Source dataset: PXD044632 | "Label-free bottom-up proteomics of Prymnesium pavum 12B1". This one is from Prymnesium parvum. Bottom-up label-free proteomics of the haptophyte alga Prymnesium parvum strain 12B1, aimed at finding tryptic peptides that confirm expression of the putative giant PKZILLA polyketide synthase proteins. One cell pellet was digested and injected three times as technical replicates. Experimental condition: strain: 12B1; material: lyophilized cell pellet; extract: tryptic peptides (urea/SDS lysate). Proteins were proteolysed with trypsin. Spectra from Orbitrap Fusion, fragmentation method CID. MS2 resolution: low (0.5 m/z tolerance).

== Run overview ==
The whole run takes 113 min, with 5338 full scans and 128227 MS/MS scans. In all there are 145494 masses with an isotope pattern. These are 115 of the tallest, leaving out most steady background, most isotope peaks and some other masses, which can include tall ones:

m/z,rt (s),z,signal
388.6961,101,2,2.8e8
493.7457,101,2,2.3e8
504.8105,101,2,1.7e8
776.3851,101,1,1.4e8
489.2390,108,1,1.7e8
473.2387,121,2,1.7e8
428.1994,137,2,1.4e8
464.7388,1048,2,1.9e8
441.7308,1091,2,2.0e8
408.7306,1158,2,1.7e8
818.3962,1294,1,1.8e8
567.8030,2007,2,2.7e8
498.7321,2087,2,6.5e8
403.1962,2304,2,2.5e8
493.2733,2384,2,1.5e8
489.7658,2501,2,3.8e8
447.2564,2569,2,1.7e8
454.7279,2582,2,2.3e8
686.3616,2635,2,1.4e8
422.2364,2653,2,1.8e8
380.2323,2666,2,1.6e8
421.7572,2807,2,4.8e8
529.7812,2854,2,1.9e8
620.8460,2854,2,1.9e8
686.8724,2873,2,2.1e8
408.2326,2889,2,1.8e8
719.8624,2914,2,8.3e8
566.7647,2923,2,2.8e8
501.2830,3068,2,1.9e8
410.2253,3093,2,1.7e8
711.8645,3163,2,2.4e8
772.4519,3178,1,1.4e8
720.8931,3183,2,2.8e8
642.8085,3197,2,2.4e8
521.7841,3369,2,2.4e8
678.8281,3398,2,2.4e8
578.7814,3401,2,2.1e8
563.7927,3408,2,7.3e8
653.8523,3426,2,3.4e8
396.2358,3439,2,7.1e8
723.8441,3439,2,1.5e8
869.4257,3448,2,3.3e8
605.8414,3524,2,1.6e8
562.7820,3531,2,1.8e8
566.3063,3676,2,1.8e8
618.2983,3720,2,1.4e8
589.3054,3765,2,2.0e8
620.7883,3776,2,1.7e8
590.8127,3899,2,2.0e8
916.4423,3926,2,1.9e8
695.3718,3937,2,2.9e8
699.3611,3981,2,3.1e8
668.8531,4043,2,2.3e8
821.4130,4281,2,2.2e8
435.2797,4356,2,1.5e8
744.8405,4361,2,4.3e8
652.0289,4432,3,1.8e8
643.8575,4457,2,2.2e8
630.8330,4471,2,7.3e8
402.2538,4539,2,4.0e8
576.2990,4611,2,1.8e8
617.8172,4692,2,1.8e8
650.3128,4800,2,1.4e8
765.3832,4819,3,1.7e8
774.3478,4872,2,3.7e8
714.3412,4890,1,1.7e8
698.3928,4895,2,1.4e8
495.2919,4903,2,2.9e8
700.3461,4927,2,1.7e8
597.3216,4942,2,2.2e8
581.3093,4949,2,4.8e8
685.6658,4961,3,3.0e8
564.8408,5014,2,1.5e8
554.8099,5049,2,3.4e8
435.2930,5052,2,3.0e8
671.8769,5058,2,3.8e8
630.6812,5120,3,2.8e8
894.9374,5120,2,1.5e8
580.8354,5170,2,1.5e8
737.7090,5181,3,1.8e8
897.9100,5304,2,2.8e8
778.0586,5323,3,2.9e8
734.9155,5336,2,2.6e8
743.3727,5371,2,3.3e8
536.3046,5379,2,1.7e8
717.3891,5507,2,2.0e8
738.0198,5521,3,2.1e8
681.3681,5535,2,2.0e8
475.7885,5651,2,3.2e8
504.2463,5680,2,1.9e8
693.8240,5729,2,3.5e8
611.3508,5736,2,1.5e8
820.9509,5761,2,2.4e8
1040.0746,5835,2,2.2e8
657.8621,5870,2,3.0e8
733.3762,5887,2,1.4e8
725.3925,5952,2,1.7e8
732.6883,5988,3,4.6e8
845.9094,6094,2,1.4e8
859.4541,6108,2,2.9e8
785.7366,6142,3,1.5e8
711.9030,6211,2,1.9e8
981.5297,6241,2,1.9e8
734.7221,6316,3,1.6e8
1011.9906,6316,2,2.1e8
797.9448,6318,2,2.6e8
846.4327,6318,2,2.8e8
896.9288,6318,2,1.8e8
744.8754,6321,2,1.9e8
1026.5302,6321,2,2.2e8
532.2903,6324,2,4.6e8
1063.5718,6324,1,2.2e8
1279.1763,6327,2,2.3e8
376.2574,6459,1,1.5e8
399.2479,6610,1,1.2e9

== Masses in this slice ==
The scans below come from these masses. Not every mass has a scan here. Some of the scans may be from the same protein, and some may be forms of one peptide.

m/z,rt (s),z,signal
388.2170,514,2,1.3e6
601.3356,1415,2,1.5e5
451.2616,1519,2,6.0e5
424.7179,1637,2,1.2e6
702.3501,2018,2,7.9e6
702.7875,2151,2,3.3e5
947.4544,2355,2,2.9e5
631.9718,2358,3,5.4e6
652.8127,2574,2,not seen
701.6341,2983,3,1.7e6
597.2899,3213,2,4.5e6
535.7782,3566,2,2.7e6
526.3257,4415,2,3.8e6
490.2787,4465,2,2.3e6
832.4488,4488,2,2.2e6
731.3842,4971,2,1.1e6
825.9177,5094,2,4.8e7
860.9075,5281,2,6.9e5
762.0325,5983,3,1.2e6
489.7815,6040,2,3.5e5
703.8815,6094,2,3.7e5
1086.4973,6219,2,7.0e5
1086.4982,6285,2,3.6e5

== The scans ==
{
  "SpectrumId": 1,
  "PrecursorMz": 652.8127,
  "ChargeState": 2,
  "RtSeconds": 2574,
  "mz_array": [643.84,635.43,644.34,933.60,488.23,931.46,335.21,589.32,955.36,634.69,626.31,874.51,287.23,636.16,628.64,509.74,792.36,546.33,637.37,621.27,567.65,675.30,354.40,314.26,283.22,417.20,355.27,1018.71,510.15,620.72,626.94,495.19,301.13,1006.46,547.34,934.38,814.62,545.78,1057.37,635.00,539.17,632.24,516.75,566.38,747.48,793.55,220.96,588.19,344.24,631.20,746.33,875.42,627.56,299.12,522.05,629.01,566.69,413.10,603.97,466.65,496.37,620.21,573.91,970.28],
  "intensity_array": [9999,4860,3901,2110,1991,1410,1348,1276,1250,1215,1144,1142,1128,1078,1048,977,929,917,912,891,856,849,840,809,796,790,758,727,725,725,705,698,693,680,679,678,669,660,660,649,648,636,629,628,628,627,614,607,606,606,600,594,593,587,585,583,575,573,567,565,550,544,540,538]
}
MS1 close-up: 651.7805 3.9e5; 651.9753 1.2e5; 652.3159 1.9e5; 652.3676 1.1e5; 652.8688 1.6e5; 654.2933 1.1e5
Fragment matches: 417.20 -> y3+ +NKR, 546.33 -> y4+ +E, 675.30 -> y5+ +E, 746.33 -> y6+ +A, 874.51 -> y8+ +GA, 931.46 -> y9+ +G, 509.74 -> y10++ +S, 287.23 -> b2+ +(+42.01)-ML, 488.23 -> b5+ +SGG, 643.84 -> precursor-H2O++, 875.42 -> y8+ 13C
Top candidate: (+42.01)-MLSGGAAEENKR - 99%
From: Uncharacterized protein (AB1Y20_019365, A0AB34JU48)

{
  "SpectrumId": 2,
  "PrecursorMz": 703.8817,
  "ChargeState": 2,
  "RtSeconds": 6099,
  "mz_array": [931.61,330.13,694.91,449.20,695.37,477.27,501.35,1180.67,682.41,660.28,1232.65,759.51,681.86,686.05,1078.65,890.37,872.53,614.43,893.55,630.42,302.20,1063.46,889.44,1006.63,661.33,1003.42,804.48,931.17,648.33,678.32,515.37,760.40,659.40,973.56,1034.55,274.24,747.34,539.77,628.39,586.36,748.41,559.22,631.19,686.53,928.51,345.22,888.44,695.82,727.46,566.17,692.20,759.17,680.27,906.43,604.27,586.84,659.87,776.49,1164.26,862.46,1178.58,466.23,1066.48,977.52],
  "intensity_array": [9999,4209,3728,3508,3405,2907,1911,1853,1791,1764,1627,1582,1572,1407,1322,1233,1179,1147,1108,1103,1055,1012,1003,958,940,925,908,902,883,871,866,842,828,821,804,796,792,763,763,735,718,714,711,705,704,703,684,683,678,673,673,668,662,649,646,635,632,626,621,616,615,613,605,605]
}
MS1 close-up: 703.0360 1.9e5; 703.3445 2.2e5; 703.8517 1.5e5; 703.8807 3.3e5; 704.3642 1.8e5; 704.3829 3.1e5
Fragment matches: 274.24 -> y2+ +VR, 501.35 -> y4+ +QV, 614.43 -> y5+ +I, 727.46 -> y6+ +L, 928.51 -> y8+ +SN, 1178.58 -> y10+ +SY, 566.17 -> b5+, 680.27 -> b6+ +N, 906.43 -> b8+ +LI, 1034.55 -> b9+ +Q, 1232.65 -> b11+ +VV, 776.49 -> b7-NH3+, 888.44 -> b8-H2O+, 889.44 -> b8-NH3+, 694.91 -> precursor-H2O++
Top candidate: DISYSNLIQVVR - 99%
From: Mannosylglycerate hydrolase MGH1-like glycoside hydrolase domain-containing protein (AB1Y20_011230, A0AB34INP6)

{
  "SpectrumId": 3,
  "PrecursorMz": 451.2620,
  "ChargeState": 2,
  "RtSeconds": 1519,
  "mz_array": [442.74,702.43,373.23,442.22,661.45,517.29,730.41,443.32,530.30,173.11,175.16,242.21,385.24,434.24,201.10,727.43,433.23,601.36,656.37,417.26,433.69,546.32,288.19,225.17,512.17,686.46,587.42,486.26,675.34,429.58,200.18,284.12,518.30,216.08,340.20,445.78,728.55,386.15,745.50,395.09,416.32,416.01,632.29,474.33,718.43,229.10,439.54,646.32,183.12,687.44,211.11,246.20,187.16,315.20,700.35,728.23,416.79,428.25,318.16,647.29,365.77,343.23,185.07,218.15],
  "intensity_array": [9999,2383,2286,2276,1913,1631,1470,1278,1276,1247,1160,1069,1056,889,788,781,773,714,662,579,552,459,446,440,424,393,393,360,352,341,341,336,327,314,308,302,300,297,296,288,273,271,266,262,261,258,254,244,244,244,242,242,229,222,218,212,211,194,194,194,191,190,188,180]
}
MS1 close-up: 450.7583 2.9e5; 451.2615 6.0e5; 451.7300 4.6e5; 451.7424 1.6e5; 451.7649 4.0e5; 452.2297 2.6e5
Fragment matches: 175.16 -> y1+ +R, 246.20 -> y2+ +A, 517.29 -> y5+ +ASL, 632.29 -> y6+ +D, 745.50 -> y7+ +L, 373.23 -> y7++, 385.24 -> b3+ +RLD, 656.37 -> b6+ +ASL, 229.10 -> y2-NH3+, 242.21 -> a2+, 442.74 -> precursor-H2O++, 386.15 -> b3+ 13C, 518.30 -> y5+ 13C
Top candidate: RLDASLAR - 99%
From: Uncharacterized protein (AB1Y20_019365, A0AB34JU48)

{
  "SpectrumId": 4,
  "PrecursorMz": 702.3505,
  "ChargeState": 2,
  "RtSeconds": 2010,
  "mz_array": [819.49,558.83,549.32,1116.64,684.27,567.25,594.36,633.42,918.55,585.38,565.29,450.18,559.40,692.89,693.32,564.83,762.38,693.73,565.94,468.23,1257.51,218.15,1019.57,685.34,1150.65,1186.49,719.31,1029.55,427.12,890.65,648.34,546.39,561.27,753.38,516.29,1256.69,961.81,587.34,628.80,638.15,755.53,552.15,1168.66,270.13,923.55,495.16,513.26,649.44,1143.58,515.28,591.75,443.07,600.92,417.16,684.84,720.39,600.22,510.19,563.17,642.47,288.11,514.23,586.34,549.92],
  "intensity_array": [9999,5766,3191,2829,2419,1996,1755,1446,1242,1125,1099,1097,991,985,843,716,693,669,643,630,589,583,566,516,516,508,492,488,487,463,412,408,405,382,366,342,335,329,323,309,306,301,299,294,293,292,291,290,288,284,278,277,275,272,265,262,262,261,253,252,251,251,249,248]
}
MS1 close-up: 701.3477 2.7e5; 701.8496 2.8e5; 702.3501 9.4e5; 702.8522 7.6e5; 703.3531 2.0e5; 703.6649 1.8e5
Fragment matches: 218.15 -> y2+ +AK, 546.39 -> y5+ +QTV, 633.42 -> y6+ +S, 762.38 -> y7+ +E, 819.49 -> y8+ +G, 918.55 -> y9+ +V, 1019.57 -> y10+ +T, 1116.64 -> y11+ +P, 558.83 -> y11++, 594.36 -> y12++ +A, 288.11 -> b3+ +ESA, 585.38 -> b6+ +PTV, 642.47 -> b7+ +G, 1186.49 -> b12+, 1256.69 -> y13-H2O+, 270.13 -> b3-H2O+, 468.23 -> b5-H2O+, 567.25 -> b6-H2O+, 753.38 -> b8-H2O+, 1168.66 -> b12-H2O+, 692.89 -> precursor-H2O++, 586.34 -> b6+ 13C
Top candidate: ESAPTVGESQTVAK - 99%
From: ABM domain-containing protein (AB1Y20_016256, A0AB34IFF6)

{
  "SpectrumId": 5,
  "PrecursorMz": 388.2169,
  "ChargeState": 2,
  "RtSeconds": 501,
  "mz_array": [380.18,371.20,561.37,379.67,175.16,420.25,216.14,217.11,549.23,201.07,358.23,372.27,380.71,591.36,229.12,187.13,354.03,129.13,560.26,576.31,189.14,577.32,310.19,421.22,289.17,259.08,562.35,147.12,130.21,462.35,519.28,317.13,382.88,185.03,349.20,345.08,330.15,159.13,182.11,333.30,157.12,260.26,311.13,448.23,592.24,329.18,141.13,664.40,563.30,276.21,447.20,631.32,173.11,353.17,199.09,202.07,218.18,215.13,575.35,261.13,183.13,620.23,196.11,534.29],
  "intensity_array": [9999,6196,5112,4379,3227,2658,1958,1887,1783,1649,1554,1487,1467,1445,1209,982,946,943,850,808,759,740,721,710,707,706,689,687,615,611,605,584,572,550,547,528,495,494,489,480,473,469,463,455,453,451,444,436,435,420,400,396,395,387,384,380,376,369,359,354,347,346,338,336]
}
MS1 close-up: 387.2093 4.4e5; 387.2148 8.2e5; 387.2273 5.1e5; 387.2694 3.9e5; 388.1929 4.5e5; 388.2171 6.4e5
Fragment matches: no assignments
Top candidate: no reliable match

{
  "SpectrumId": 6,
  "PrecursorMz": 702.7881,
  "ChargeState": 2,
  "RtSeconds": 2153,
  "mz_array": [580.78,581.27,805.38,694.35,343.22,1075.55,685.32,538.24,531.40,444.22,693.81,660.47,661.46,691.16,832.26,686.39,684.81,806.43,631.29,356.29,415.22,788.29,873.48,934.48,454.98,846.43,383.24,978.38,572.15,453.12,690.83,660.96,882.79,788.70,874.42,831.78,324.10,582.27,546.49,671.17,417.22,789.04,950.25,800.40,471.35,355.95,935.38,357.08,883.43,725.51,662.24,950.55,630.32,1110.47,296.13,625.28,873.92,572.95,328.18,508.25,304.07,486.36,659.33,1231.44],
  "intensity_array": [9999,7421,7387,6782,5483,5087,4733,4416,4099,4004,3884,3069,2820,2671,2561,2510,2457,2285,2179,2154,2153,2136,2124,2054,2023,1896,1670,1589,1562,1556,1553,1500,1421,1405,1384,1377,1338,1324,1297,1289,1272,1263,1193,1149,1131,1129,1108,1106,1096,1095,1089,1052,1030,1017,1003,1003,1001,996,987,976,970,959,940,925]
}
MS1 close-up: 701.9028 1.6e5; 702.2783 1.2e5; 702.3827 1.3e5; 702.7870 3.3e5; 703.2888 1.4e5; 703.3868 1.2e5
Fragment matches: 304.07 -> y2+ +ER, 417.22 -> y3+ +I, 546.49 -> y4+ +E, 805.38 -> y7+ +GSD, 934.48 -> y8+ +E, 580.78 -> y10++ +PE, 471.35 -> b4+, 324.10 -> b3-H2O+, 453.12 -> b4-H2O+, 693.81 -> precursor-H2O++, 806.43 -> y7+ 13C, 935.38 -> y8+ 13C
Top candidate: EDPEEGSDEIER - 99%
From: NADH-cytochrome b5 reductase (AB1Y20_023519, A0AB34JGY7)

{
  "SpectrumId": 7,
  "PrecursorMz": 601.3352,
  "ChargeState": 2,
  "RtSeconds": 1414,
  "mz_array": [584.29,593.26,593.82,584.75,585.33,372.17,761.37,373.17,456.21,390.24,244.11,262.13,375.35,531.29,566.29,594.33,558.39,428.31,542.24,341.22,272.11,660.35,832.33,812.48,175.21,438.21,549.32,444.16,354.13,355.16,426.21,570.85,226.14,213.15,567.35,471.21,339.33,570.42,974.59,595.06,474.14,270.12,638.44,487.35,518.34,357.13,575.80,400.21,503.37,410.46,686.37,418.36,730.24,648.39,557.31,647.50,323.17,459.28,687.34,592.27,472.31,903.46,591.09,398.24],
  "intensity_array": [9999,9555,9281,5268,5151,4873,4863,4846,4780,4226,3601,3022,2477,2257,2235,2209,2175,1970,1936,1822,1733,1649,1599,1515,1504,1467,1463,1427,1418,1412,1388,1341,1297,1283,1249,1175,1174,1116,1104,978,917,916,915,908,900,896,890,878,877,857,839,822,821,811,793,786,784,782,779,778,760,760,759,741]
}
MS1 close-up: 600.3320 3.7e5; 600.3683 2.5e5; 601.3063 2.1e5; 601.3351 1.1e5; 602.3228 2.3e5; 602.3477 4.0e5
Fragment matches: no assignments
Top candidate: no confident match

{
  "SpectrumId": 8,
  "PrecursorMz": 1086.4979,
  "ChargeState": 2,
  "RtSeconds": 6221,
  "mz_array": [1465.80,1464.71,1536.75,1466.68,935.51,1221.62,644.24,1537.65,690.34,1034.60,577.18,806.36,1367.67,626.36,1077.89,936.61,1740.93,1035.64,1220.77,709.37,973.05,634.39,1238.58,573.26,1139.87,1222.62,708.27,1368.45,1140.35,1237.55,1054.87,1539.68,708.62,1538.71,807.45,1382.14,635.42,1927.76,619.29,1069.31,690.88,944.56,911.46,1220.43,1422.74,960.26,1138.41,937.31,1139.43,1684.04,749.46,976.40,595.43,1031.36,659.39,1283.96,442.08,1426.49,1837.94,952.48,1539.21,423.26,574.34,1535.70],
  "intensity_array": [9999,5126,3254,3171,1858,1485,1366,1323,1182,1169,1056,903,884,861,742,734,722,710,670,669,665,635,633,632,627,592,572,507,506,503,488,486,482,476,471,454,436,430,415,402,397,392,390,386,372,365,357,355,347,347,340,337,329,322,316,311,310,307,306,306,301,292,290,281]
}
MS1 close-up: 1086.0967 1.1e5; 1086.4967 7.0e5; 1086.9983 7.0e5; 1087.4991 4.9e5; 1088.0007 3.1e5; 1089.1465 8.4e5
Fragment matches: 577.18 -> y5+, 634.39 -> y6+ +G, 749.46 -> y7+ +D, 806.36 -> y8+ +G, 935.51 -> y9+ +E, 1034.60 -> y10+ +V, 1367.67 -> y13+ +FGE, 1464.71 -> y14+ +P, 1535.70 -> y15+ +A, 708.27 -> b7+, 952.48 -> b9+ +PF, 1138.41 -> b11+ +GE, 1237.55 -> b12+ +V, 1538.71 -> b15+ +EGD, 619.29 -> b6-H2O+, 690.34 -> b7-H2O+, 807.45 -> y8+ 13C, 936.61 -> y9+ 13C, 1035.64 -> y10+ 13C
Top candidate: LDGM(+15.99)GFAPFGEVEGDGMTVVK - 99%
From: peptidylprolyl isomerase (AB1Y20_004552, A0AB34IYF0)

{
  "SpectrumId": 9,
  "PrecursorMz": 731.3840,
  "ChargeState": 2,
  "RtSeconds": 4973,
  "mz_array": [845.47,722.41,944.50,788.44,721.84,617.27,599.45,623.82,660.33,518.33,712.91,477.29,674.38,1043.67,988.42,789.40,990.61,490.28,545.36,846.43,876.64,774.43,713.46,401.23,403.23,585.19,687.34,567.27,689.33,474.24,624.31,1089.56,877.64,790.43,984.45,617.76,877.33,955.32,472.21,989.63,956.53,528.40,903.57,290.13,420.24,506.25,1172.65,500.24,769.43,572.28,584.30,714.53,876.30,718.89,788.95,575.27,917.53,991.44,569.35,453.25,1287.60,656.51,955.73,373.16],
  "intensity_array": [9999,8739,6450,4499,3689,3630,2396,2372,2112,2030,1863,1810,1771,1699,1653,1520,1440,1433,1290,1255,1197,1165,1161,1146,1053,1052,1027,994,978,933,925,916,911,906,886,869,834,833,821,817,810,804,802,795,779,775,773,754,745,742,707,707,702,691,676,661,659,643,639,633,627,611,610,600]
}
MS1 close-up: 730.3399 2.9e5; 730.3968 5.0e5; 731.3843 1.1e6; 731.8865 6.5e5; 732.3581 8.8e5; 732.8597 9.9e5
Fragment matches: 290.13 -> y2+ +DR, 403.23 -> y3+ +I, 474.24 -> y4+ +A, 545.36 -> y5+ +A, 660.33 -> y6+ +D, 788.44 -> y8+ +GA, 845.47 -> y9+ +G, 944.50 -> y10+ +V, 1043.67 -> y11+ +V, 518.33 -> b5+, 617.27 -> b6+ +V, 674.38 -> b7+ +G, 917.53 -> b10+ +GAD, 988.42 -> b11+ +A, 1287.60 -> b14+ +AID, 401.23 -> b4-H2O+, 500.24 -> b5-H2O+, 599.45 -> b6-H2O+, 656.51 -> b7-H2O+, 713.46 -> b8-H2O+, 490.28 -> a5+, 774.43 -> a9+, 722.41 -> precursor-H2O++, 714.53 -> b8-H2O+ 13C, 846.43 -> y9+ 13C
Top candidate: LASFVVGGADAAIDR - 99%
From: 3-hydroxyisobutyrate dehydrogenase (AB1Y20_014971, A0AB34JWG7)

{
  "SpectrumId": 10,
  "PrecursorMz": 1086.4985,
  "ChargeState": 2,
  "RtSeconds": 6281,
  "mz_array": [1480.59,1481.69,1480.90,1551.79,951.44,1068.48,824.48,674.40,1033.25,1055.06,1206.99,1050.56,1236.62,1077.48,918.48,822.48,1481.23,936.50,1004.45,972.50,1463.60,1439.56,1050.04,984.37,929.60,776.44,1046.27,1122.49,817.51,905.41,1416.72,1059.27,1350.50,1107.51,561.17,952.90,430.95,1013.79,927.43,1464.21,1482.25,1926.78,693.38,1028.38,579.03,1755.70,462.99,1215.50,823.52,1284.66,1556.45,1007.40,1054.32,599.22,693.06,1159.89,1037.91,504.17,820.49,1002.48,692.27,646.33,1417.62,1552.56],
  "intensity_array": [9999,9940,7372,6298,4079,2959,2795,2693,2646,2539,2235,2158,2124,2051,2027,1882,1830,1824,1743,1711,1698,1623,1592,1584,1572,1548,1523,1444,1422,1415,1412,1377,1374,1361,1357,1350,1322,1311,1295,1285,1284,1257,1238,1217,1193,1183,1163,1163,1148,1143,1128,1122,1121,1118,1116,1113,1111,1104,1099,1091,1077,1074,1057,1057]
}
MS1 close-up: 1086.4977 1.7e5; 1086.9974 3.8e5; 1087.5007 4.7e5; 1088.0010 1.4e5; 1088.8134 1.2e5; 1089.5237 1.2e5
Fragment matches: 822.48 -> y8+, 951.44 -> y9+ +E, 1050.56 -> y10+ +V, 1236.62 -> y12+ +GE, 1480.59 -> y14+ +PF, 1551.79 -> y15+ +A, 776.44 -> y15++, 972.50 -> y19++, 692.27 -> b7+, 936.50 -> b9+ +PF, 1122.49 -> b11+ +GE, 1350.50 -> b13+ +VE, 1926.78 -> b19+, 674.40 -> b7-H2O+, 918.48 -> b9-H2O+, 1077.48 -> precursor-H2O++, 823.52 -> y8+ 13C
Top candidate: LDGMGFAPFGEVEGDGM(+15.99)TVVK - 90%
From: peptidylprolyl isomerase (AB1Y20_004552, A0AB34IYF0)

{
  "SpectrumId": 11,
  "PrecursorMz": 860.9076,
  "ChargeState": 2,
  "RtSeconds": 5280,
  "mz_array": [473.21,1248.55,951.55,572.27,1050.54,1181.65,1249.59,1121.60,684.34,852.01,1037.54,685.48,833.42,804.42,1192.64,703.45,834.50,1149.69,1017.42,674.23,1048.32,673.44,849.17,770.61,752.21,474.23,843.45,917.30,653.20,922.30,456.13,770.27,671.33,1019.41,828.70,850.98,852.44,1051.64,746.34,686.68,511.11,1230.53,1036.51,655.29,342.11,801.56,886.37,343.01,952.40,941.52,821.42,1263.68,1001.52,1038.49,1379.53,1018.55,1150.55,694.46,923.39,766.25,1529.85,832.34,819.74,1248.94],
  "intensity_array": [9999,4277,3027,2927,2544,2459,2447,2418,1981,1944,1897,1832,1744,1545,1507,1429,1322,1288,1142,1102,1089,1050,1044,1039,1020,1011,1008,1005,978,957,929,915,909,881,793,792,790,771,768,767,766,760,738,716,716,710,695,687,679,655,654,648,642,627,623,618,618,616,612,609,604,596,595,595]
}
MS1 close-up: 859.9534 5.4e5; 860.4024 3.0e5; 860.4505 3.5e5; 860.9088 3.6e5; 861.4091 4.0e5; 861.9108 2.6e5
Fragment matches: 473.21 -> y4+, 703.45 -> y6+ +MV, 804.42 -> y7+ +T, 951.55 -> y8+ +F, 1050.54 -> y9+ +V, 1121.60 -> y10+ +A, 1192.64 -> y11+ +A, 1263.68 -> y12+ +A, 671.33 -> b8+, 770.61 -> b9+ +V, 917.30 -> b10+ +F, 1149.69 -> b12+ +TM, 1248.55 -> b13+ +V, 456.13 -> y4-NH3+, 511.11 -> b6-H2O+, 653.20 -> b8-H2O+, 1230.53 -> b13-H2O+, 572.27 -> y5+ or a7+, 852.01 -> precursor-H2O++, 474.23 -> y4+ 13C, 952.40 -> y8+ 13C, 1051.64 -> y9+ 13C, 1150.55 -> b12+ 13C
Top candidate: EAAEGAAAVFTMVPNDK - 99%
From: 3-hydroxyisobutyrate dehydrogenase (AB1Y20_014971, A0AB34JWG7)

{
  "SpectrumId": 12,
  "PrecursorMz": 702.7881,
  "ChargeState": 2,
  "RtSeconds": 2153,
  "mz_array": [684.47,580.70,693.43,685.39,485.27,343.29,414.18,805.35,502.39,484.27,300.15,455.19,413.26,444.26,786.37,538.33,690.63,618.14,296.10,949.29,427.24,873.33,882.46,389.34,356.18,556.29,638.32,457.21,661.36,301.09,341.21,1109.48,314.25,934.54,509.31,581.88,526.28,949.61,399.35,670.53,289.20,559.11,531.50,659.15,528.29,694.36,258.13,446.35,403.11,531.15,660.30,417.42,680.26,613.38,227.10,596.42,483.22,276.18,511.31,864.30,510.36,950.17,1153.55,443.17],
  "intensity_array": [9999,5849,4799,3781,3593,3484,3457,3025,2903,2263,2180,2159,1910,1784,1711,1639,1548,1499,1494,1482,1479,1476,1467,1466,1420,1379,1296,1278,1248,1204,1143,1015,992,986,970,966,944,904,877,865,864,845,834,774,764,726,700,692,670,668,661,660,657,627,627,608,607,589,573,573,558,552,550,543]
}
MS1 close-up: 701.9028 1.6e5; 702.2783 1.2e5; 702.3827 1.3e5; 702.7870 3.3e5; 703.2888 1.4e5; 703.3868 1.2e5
The same precursor as scan 6 and at about the same time. Recurring here: that scan's y3+, y7+, y8+ and y10++.
Fragment matches: 417.42 -> y3+ +IER, 661.36 -> y5+ +DE, 805.35 -> y7+ +GS, 403.11 -> y7++, 934.54 -> y8+ +E, 580.70 -> y10++ +PE, 638.32 -> y11++ +D, 528.29 -> y4-H2O+, 227.10 -> b2-H2O+, 314.25 -> a3+, 443.17 -> a4+, 693.43 -> precursor-H2O++
Top candidate: EDPEEGSDEIER - 99%
From: NADH-cytochrome b5 reductase (AB1Y20_023519, A0AB34JGY7)

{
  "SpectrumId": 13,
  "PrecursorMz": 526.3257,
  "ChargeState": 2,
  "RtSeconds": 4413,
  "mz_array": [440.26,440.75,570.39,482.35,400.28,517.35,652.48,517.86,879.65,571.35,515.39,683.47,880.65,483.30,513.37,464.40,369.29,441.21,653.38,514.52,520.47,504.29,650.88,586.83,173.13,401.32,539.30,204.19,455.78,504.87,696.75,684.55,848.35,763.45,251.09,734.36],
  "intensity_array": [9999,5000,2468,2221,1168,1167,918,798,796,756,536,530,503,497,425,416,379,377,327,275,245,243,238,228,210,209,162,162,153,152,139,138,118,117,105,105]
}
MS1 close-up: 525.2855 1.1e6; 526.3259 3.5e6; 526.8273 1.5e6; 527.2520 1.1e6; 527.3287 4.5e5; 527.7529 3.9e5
Fragment matches: 204.19 -> y2+ +GK, 400.28 -> y4+ +PV, 513.37 -> y5+ +L, 570.39 -> y6+ +G, 683.47 -> y7+ +L, 879.65 -> y9+ +PV, 440.26 -> y9++, 173.13 -> b2+ +AT, 369.29 -> b4+ +PV, 482.35 -> b5+ +L, 652.48 -> b7+ +GL, 464.40 -> b5-H2O+, 517.35 -> precursor-H2O++, 401.32 -> y4+ 13C, 483.30 -> b5+ 13C, 571.35 -> y6+ 13C, 653.38 -> b7+ 13C, 684.55 -> y7+ 13C, 880.65 -> y9+ 13C
Top candidate: ATPVLGLPVGK - 99%
From: NADH-cytochrome b5 reductase (AB1Y20_023519, A0AB34JGY7)

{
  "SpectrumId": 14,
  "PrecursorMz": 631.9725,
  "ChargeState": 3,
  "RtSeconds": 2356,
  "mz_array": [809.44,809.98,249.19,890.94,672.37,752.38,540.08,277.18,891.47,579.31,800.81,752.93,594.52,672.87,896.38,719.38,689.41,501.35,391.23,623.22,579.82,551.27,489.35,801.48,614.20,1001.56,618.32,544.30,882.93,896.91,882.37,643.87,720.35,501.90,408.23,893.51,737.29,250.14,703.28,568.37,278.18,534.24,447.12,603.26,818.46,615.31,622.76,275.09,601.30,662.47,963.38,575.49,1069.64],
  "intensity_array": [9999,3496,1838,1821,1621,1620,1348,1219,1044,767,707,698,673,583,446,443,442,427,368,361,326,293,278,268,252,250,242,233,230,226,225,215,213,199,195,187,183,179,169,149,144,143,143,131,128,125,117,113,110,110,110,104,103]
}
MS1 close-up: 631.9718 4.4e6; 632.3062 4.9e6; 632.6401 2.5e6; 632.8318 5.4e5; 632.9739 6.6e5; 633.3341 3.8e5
Fragment matches: 489.35 -> y4+, 618.32 -> y5+ +E, 689.41 -> y6+ +A, 1001.56 -> y9+ +PSQ, 501.35 -> y9++, 579.31 -> y10++ +R, 643.87 -> y11++ +E, 752.38 -> y13++ +C(+57.02)G, 809.44 -> y14++ +N, 540.08 -> y14+++, 890.94 -> y15++ +Y, 277.18 -> b2+ +IY, 391.23 -> b3+ +N, 551.27 -> b4+ +C(+57.02), 719.38 -> b6-H2O+, 249.19 -> a2+, 672.37 -> y12++ or y6-NH3+
Top candidate: IYNC(+57.02)GERPSQAEIQTK - 99%
From: peptidylprolyl isomerase (AB1Y20_004552, A0AB34IYF0)

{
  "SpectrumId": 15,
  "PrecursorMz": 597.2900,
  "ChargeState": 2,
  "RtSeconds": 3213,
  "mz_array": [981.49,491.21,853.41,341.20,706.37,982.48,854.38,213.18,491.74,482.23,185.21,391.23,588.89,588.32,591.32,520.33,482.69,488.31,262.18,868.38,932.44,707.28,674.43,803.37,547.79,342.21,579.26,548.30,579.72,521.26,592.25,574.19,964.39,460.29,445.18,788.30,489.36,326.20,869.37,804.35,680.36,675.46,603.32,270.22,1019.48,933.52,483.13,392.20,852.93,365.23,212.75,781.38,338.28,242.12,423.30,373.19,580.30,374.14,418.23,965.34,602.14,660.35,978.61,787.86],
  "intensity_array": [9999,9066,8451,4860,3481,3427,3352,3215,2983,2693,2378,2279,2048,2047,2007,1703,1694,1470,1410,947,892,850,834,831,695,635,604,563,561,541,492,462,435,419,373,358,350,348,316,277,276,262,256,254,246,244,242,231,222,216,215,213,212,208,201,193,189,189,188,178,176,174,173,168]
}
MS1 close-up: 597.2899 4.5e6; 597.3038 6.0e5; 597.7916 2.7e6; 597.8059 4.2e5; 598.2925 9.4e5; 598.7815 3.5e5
Fragment matches: 262.18 -> y2+ +SR, 391.23 -> y3+ +E, 520.33 -> y4+ +E, 591.32 -> y5+ +A, 706.37 -> y6+ +D, 853.41 -> y7+ +F, 981.49 -> y8+ +Q, 491.21 -> y8++, 547.79 -> y9++ +I, 213.18 -> b2+ +VI, 341.20 -> b3+ +Q, 488.31 -> b4+ +F, 603.32 -> b5+ +D, 674.43 -> b6+ +A, 803.37 -> b7+ +E, 932.44 -> b8+ +E, 1019.48 -> b9+ +S, 373.19 -> y3-H2O+, 574.19 -> y5-NH3+, 964.39 -> y8-NH3+, 482.23 -> y8-H2O++, 185.21 -> a2+, 460.29 -> a4+, 588.32 -> precursor-H2O++, 392.20 -> y3+ 13C, 489.36 -> b4+ 13C, 521.26 -> y4+ 13C, 592.25 -> y5+ 13C, 675.46 -> b6+ 13C, 707.28 -> y6+ 13C, 804.35 -> b7+ 13C, 854.38 -> y7+ 13C, 933.52 -> b8+ 13C, 965.34 -> y8-NH3+ 13C, 982.48 -> y8+ 13C
Top candidate: VIQFDAEESR - 99%
From: ABM domain-containing protein (AB1Y20_016256, A0AB34IFF6)

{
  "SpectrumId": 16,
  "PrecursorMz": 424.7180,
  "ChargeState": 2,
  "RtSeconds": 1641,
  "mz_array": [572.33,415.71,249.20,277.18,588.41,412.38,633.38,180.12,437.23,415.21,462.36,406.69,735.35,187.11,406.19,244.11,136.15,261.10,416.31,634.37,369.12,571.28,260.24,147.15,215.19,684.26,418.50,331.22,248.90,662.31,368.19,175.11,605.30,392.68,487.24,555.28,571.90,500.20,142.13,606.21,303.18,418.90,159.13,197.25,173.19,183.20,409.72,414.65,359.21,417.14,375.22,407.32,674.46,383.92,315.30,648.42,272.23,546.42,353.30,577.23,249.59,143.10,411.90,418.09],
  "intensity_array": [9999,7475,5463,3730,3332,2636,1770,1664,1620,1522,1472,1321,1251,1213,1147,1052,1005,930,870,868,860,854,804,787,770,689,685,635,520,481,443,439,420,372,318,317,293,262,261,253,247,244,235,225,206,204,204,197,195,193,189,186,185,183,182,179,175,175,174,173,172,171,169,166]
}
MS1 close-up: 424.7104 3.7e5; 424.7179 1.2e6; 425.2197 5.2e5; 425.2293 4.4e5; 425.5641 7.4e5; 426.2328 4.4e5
Fragment matches: 147.15 -> y1+ +K, 244.11 -> y2+ +P, 412.38 -> y4+ +PA, 572.33 -> y5+ +C(+57.02), 735.35 -> y6+ +Y, 368.19 -> y6++, 277.18 -> b2+ +LY, 437.23 -> b3+ +C(+57.02), 605.30 -> b5+ +PA, 555.28 -> y5-NH3+, 684.26 -> b6-H2O+, 249.20 -> a2+, 415.71 -> precursor-H2O++, 136.15 -> Imm-Y
Top candidate: LYC(+57.02)PAPK - 99%
From: NADH-cytochrome b5 reductase (AB1Y20_023519, A0AB34JGY7)

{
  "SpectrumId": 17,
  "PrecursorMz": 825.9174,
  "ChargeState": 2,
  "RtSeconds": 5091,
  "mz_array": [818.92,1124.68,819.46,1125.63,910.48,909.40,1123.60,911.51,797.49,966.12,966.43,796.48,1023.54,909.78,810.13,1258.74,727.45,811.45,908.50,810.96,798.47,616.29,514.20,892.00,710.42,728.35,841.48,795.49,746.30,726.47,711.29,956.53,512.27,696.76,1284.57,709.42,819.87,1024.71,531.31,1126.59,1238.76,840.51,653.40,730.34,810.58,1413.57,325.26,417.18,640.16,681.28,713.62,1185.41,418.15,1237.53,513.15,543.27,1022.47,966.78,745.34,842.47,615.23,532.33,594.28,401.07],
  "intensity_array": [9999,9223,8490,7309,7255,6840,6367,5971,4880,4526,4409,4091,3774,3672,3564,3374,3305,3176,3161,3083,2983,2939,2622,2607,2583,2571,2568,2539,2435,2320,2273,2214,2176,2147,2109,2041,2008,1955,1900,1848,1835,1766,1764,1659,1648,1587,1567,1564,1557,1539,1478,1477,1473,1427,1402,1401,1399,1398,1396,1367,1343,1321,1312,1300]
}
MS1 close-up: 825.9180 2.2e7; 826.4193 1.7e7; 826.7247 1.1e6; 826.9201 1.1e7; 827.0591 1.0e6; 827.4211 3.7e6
Fragment matches: 594.28 -> y5+, 796.48 -> y7+ +TT, 727.45 -> b7+, 956.53 -> b9+ +KT, 1185.41 -> b11+ +TK, 401.07 -> b4-NH3+, 709.42 -> b7-H2O+, 710.42 -> b7-NH3+
Top candidate: VM(+15.99)GNDPPKTTKPGHR - 45%; or something unlisted - 55%
From: Calmodulin (AB1Y20_022927, A0AB34JE20), if the peptide is right

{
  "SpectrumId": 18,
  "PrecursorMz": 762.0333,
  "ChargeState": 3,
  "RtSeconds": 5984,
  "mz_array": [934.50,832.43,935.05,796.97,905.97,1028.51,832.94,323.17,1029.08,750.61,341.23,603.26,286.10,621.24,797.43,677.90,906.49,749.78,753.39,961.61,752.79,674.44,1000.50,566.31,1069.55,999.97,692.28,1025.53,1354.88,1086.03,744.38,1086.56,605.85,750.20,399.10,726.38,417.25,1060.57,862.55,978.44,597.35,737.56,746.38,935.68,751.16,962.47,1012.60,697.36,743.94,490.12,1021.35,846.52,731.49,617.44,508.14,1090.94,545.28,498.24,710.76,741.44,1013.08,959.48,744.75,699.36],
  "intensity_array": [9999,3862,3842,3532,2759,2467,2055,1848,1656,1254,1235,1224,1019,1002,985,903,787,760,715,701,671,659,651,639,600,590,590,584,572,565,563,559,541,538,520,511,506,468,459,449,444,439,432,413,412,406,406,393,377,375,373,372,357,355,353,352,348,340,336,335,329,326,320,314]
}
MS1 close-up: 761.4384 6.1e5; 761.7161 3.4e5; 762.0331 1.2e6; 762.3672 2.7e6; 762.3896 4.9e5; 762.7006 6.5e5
Compared with scan 10, the neutral mass is about 112.10 Da heavier. Shared peaks include that scan's b7+. Moved by the same mass, divided by the ion's charge: scan 10's y8+ to 934.50 (y9+ here), y15++ to 832.43 (y16++ here), y19++ to 1028.51 (y20++ here).
Fragment matches: 934.50 -> y9+, 796.97 -> y15++, 832.43 -> y16++ +A, 905.97 -> y17++ +F, 999.97 -> y19++ +MG, 1028.51 -> y20++ +G, 1086.03 -> y21++ +D, 286.10 -> b3+ +LDG, 417.25 -> b4+ +M, 621.24 -> b6+ +GF, 692.28 -> b7+ +A, 1069.55 -> b21++, 744.38 -> y7-H2O+, 399.10 -> b4-H2O+, 603.26 -> b6-H2O+
Top candidate: LDGMGFAPFGEVEGDGMTVVKK - 90%
From: peptidylprolyl isomerase (AB1Y20_004552, A0AB34IYF0)

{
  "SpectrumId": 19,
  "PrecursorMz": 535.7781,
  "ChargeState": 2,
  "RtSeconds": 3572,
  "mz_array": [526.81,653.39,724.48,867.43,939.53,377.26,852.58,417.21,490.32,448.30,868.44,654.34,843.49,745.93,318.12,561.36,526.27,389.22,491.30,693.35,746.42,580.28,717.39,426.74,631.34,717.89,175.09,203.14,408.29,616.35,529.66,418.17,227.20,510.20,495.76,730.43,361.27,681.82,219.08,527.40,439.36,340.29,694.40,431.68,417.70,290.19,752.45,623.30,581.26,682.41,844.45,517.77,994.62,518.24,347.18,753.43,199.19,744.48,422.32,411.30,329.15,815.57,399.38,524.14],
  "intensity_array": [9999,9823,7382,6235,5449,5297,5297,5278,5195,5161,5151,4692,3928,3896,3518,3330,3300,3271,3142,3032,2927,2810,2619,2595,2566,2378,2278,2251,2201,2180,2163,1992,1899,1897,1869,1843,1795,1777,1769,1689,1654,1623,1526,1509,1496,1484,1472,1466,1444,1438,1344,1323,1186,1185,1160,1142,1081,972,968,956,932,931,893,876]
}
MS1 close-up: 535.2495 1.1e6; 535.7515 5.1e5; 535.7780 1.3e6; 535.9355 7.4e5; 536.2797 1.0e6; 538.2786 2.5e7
Fragment matches: 361.27 -> y3+ +TLK, 448.30 -> y4+ +S, 561.36 -> y5+ +L, 724.48 -> y6+ +Y, 852.58 -> y7+ +Q, 426.74 -> y7++, 939.53 -> y8+ +S, 219.08 -> b2+ +MS, 347.18 -> b3+ +Q, 510.20 -> b4+ +Y, 623.30 -> b5+ +L, 329.15 -> b3-H2O+, 693.35 -> b6-NH3+, 526.81 -> precursor-H2O++, 694.40 -> b6-NH3+ 13C
Top candidate: MSQYLSTLK - 99%
From: NADH-cytochrome b5 reductase (AB1Y20_023519, A0AB34JGY7)

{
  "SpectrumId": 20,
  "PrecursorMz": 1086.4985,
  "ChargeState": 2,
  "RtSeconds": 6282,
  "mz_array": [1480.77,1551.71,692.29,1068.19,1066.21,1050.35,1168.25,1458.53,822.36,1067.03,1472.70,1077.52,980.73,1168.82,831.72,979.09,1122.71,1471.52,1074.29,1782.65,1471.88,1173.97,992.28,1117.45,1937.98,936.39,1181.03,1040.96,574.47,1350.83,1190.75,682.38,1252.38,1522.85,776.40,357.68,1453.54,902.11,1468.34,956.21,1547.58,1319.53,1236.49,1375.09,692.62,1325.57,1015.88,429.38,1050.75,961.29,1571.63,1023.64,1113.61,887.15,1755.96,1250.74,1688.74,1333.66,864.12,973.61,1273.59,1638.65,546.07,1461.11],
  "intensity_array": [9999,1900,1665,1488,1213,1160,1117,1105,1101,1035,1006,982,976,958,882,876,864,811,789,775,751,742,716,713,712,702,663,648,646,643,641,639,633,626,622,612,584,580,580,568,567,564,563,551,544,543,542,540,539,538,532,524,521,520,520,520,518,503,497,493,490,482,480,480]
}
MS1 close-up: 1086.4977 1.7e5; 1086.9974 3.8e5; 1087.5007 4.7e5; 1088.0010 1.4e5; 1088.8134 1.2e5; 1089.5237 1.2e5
The same precursor as scan 10 and at about the same time. Shared peaks include that scan's b11+, b13+, y8+, y10+, y12+, y14+, y15+ and y15++.
Fragment matches: 822.36 -> y8+, 1050.35 -> y10+ +VE, 1236.49 -> y12+ +GE, 1480.77 -> y14+ +PF, 1551.71 -> y15+ +A, 776.40 -> y15++, 1755.96 -> y17+ +GF, 692.29 -> b7+, 936.39 -> b9+ +PF, 1122.71 -> b11+ +GE, 1350.83 -> b13+ +VE, 1522.85 -> b15+ +GD, 429.38 -> y4-NH3+, 1077.52 -> precursor-H2O++
Top candidate: LDGMGFAPFGEVEGDGM(+15.99)TVVK - 90%
From: peptidylprolyl isomerase (AB1Y20_004552, A0AB34IYF0)

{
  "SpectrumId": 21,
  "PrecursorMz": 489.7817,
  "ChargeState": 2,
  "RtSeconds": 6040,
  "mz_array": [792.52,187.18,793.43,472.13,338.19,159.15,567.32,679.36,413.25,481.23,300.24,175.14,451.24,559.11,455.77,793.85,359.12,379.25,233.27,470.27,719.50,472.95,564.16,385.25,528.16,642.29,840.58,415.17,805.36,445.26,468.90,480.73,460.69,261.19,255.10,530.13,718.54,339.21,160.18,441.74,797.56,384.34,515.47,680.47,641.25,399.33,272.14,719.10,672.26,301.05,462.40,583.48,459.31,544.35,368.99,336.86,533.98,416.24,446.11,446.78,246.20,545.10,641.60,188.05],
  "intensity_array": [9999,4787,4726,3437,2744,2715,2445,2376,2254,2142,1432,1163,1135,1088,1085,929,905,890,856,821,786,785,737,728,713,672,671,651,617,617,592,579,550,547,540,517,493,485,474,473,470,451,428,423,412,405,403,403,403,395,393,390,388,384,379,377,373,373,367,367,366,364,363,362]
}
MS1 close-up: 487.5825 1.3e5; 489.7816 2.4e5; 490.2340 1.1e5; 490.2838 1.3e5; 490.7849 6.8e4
Fragment matches: 175.14 -> y1+ +R, 338.19 -> y2+ +Y, 451.24 -> y3+ +L, 679.36 -> y5+ +DL, 792.52 -> y6+ +L, 187.18 -> b2+ +SV, 300.24 -> b3+ +L, 415.17 -> b4+ +D, 159.15 -> a2+, 272.14 -> a3+, 680.47 -> y5+ 13C, 793.43 -> y6+ 13C
Top candidate: SVLDLLYR - 99%
From: Calmodulin (AB1Y20_022927, A0AB34JE20)

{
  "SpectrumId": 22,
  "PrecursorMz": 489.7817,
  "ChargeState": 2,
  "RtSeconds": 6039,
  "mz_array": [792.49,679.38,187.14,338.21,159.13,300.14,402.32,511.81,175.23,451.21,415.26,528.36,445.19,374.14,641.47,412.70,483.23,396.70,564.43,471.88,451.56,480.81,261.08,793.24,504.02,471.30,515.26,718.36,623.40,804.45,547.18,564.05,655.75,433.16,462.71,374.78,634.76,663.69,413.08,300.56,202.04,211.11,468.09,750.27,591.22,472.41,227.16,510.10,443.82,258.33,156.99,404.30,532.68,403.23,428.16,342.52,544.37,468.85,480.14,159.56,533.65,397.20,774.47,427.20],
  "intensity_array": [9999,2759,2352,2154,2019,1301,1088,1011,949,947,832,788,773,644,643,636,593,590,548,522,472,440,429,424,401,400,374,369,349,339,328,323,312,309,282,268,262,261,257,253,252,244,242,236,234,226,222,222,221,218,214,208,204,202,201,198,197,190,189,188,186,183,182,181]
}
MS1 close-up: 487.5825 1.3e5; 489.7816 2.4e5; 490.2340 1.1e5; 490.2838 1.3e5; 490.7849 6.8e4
The same precursor as scan 21 and at about the same time. Recurring here: scan 21's b2+, b3+, b4+, y1+, y2+, y3+, y5+ and y6+.
Fragment matches: 175.23 -> y1+ +R, 338.21 -> y2+ +Y, 451.21 -> y3+ +L, 564.43 -> y4+ +L, 679.38 -> y5+ +D, 792.49 -> y6+ +L, 187.14 -> b2+ +SV, 300.14 -> b3+ +L, 415.26 -> b4+ +D, 528.36 -> b5+ +L, 641.47 -> b6+ +L, 804.45 -> b7+ +Y, 774.47 -> y6-H2O+, 397.20 -> b4-H2O+, 623.40 -> b6-H2O+, 159.13 -> a2+
Top candidate: SVLDLLYR - 99%
From: Calmodulin (AB1Y20_022927, A0AB34JE20)

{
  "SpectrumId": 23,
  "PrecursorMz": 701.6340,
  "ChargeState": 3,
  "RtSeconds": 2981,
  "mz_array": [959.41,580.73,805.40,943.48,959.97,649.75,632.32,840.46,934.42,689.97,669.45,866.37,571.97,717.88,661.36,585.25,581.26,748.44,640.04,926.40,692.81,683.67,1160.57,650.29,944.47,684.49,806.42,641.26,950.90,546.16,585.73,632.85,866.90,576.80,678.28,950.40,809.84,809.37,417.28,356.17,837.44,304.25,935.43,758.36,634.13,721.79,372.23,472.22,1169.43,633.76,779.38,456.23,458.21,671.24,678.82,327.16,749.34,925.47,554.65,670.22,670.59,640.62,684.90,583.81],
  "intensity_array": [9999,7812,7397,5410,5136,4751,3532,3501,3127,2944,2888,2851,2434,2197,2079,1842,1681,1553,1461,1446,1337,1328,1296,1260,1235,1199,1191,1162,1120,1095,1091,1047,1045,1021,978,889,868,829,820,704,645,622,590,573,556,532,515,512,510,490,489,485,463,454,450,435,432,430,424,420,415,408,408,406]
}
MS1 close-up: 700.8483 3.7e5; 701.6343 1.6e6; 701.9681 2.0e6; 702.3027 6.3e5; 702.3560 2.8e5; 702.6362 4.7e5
Compared with scan 6, the neutral mass is about 698.32 Da heavier. Recurring here: that scan's y2+, y3+, y7+, y8+ and y10++. Moved by the same mass: scan 6's b4+ to 1169.43 (b10+ here).
Fragment matches: 304.25 -> y2+ +ER, 417.28 -> y3+ +I, 661.36 -> y5+ +DE, 748.44 -> y6+ +S, 805.40 -> y7+ +G, 934.42 -> y8+ +E, 1160.57 -> y10+ +PE, 580.73 -> y10++, 809.84 -> y14++, 866.37 -> y15++ +N, 959.41 -> y16++ +W, 640.04 -> y16+++, 372.23 -> b3+ +GQW, 943.48 -> b8+, 472.22 -> b8++, 1169.43 -> b10+ +PE, 585.25 -> b10++, 649.75 -> b11++ +E, 678.28 -> b12++ +G, 721.79 -> b13++ +S, 779.38 -> b14++ +D, 925.47 -> b8-H2O+, 926.40 -> b8-NH3+, 669.45 -> b12-H2O++, 571.97 -> y10-H2O++ or y15-H2O+++, 749.34 -> y6+ 13C, 806.42 -> y7+ 13C, 935.43 -> y8+ 13C, 944.47 -> b8+ 13C
Top candidate: GQWNGREDPEEGSDEIER - 99%
From: NADH-cytochrome b5 reductase (AB1Y20_023519, A0AB34JGY7)

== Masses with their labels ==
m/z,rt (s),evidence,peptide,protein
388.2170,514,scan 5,unknown,-
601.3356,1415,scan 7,unknown,-
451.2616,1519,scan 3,RLDASLAR,Uncharacterized protein (A0AB34JU48)
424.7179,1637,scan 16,LYC(+57.02)PAPK,NADH-cytochrome b5 reductase (A0AB34JGY7)
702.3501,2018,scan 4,ESAPTVGESQTVAK,ABM domain-containing protein (A0AB34IFF6)
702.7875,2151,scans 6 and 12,EDPEEGSDEIER,NADH-cytochrome b5 reductase (A0AB34JGY7)
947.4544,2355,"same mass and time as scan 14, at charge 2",IYNC(+57.02)GERPSQAEIQTK,peptidylprolyl isomerase (A0AB34IYF0)
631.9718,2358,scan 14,IYNC(+57.02)GERPSQAEIQTK,peptidylprolyl isomerase (A0AB34IYF0)
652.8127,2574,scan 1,(+42.01)-MLSGGAAEENKR,Uncharacterized protein (A0AB34JU48)
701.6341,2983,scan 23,GQWNGREDPEEGSDEIER,NADH-cytochrome b5 reductase (A0AB34JGY7)
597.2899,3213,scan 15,VIQFDAEESR,ABM domain-containing protein (A0AB34IFF6)
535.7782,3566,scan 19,MSQYLSTLK,NADH-cytochrome b5 reductase (A0AB34JGY7)
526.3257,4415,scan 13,ATPVLGLPVGK,NADH-cytochrome b5 reductase (A0AB34JGY7)
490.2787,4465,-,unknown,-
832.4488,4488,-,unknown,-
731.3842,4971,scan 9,LASFVVGGADAAIDR,3-hydroxyisobutyrate dehydrogenase (A0AB34JWG7)
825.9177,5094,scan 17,VM(+15.99)GNDPPKTTKPGHR (only a guess),"Calmodulin (A0AB34JE20), if the peptide is right"
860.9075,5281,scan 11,EAAEGAAAVFTMVPNDK,3-hydroxyisobutyrate dehydrogenase (A0AB34JWG7)
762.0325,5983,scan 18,LDGMGFAPFGEVEGDGMTVVKK,peptidylprolyl isomerase (A0AB34IYF0)
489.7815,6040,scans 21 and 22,SVLDLLYR,Calmodulin (A0AB34JE20)
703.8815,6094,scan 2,DISYSNLIQVVR,Mannosylglycerate hydrolase MGH1-like glycoside hydrolase domain-containing protein (A0AB34INP6)
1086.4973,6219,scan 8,LDGM(+15.99)GFAPFGEVEGDGMTVVK,peptidylprolyl isomerase (A0AB34IYF0)
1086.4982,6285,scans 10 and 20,LDGMGFAPFGEVEGDGM(+15.99)TVVK,peptidylprolyl isomerase (A0AB34IYF0)

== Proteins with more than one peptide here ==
- Scans 1 and 3: 2 peptides of Uncharacterized protein (AB1Y20_019365, A0AB34JU48). These scans cover residues 1-12 and 749-756 of its 1220 residues.
- Scans 4 and 15: 2 peptides of ABM domain-containing protein (AB1Y20_016256, A0AB34IFF6). These scans cover residues 24-33 and 82-95 of its 100 residues.
- Scans 6, 12, 13, 16, 19 and 23: 5 peptides of NADH-cytochrome b5 reductase (AB1Y20_023519, A0AB34JGY7). These scans cover residues 86-96, 100-106, 111-128 and 163-171 of its 333 residues.
- Scans 8, 10, 14, 18 and 20: 3 peptides of peptidylprolyl isomerase (AB1Y20_004552, A0AB34IYF0). These scans cover residues 129-166 of its 189 residues.
- Scans 9 and 11: 2 peptides of 3-hydroxyisobutyrate dehydrogenase (AB1Y20_014971, A0AB34JWG7). These scans cover residues 82-98 and 160-174 of its 344 residues.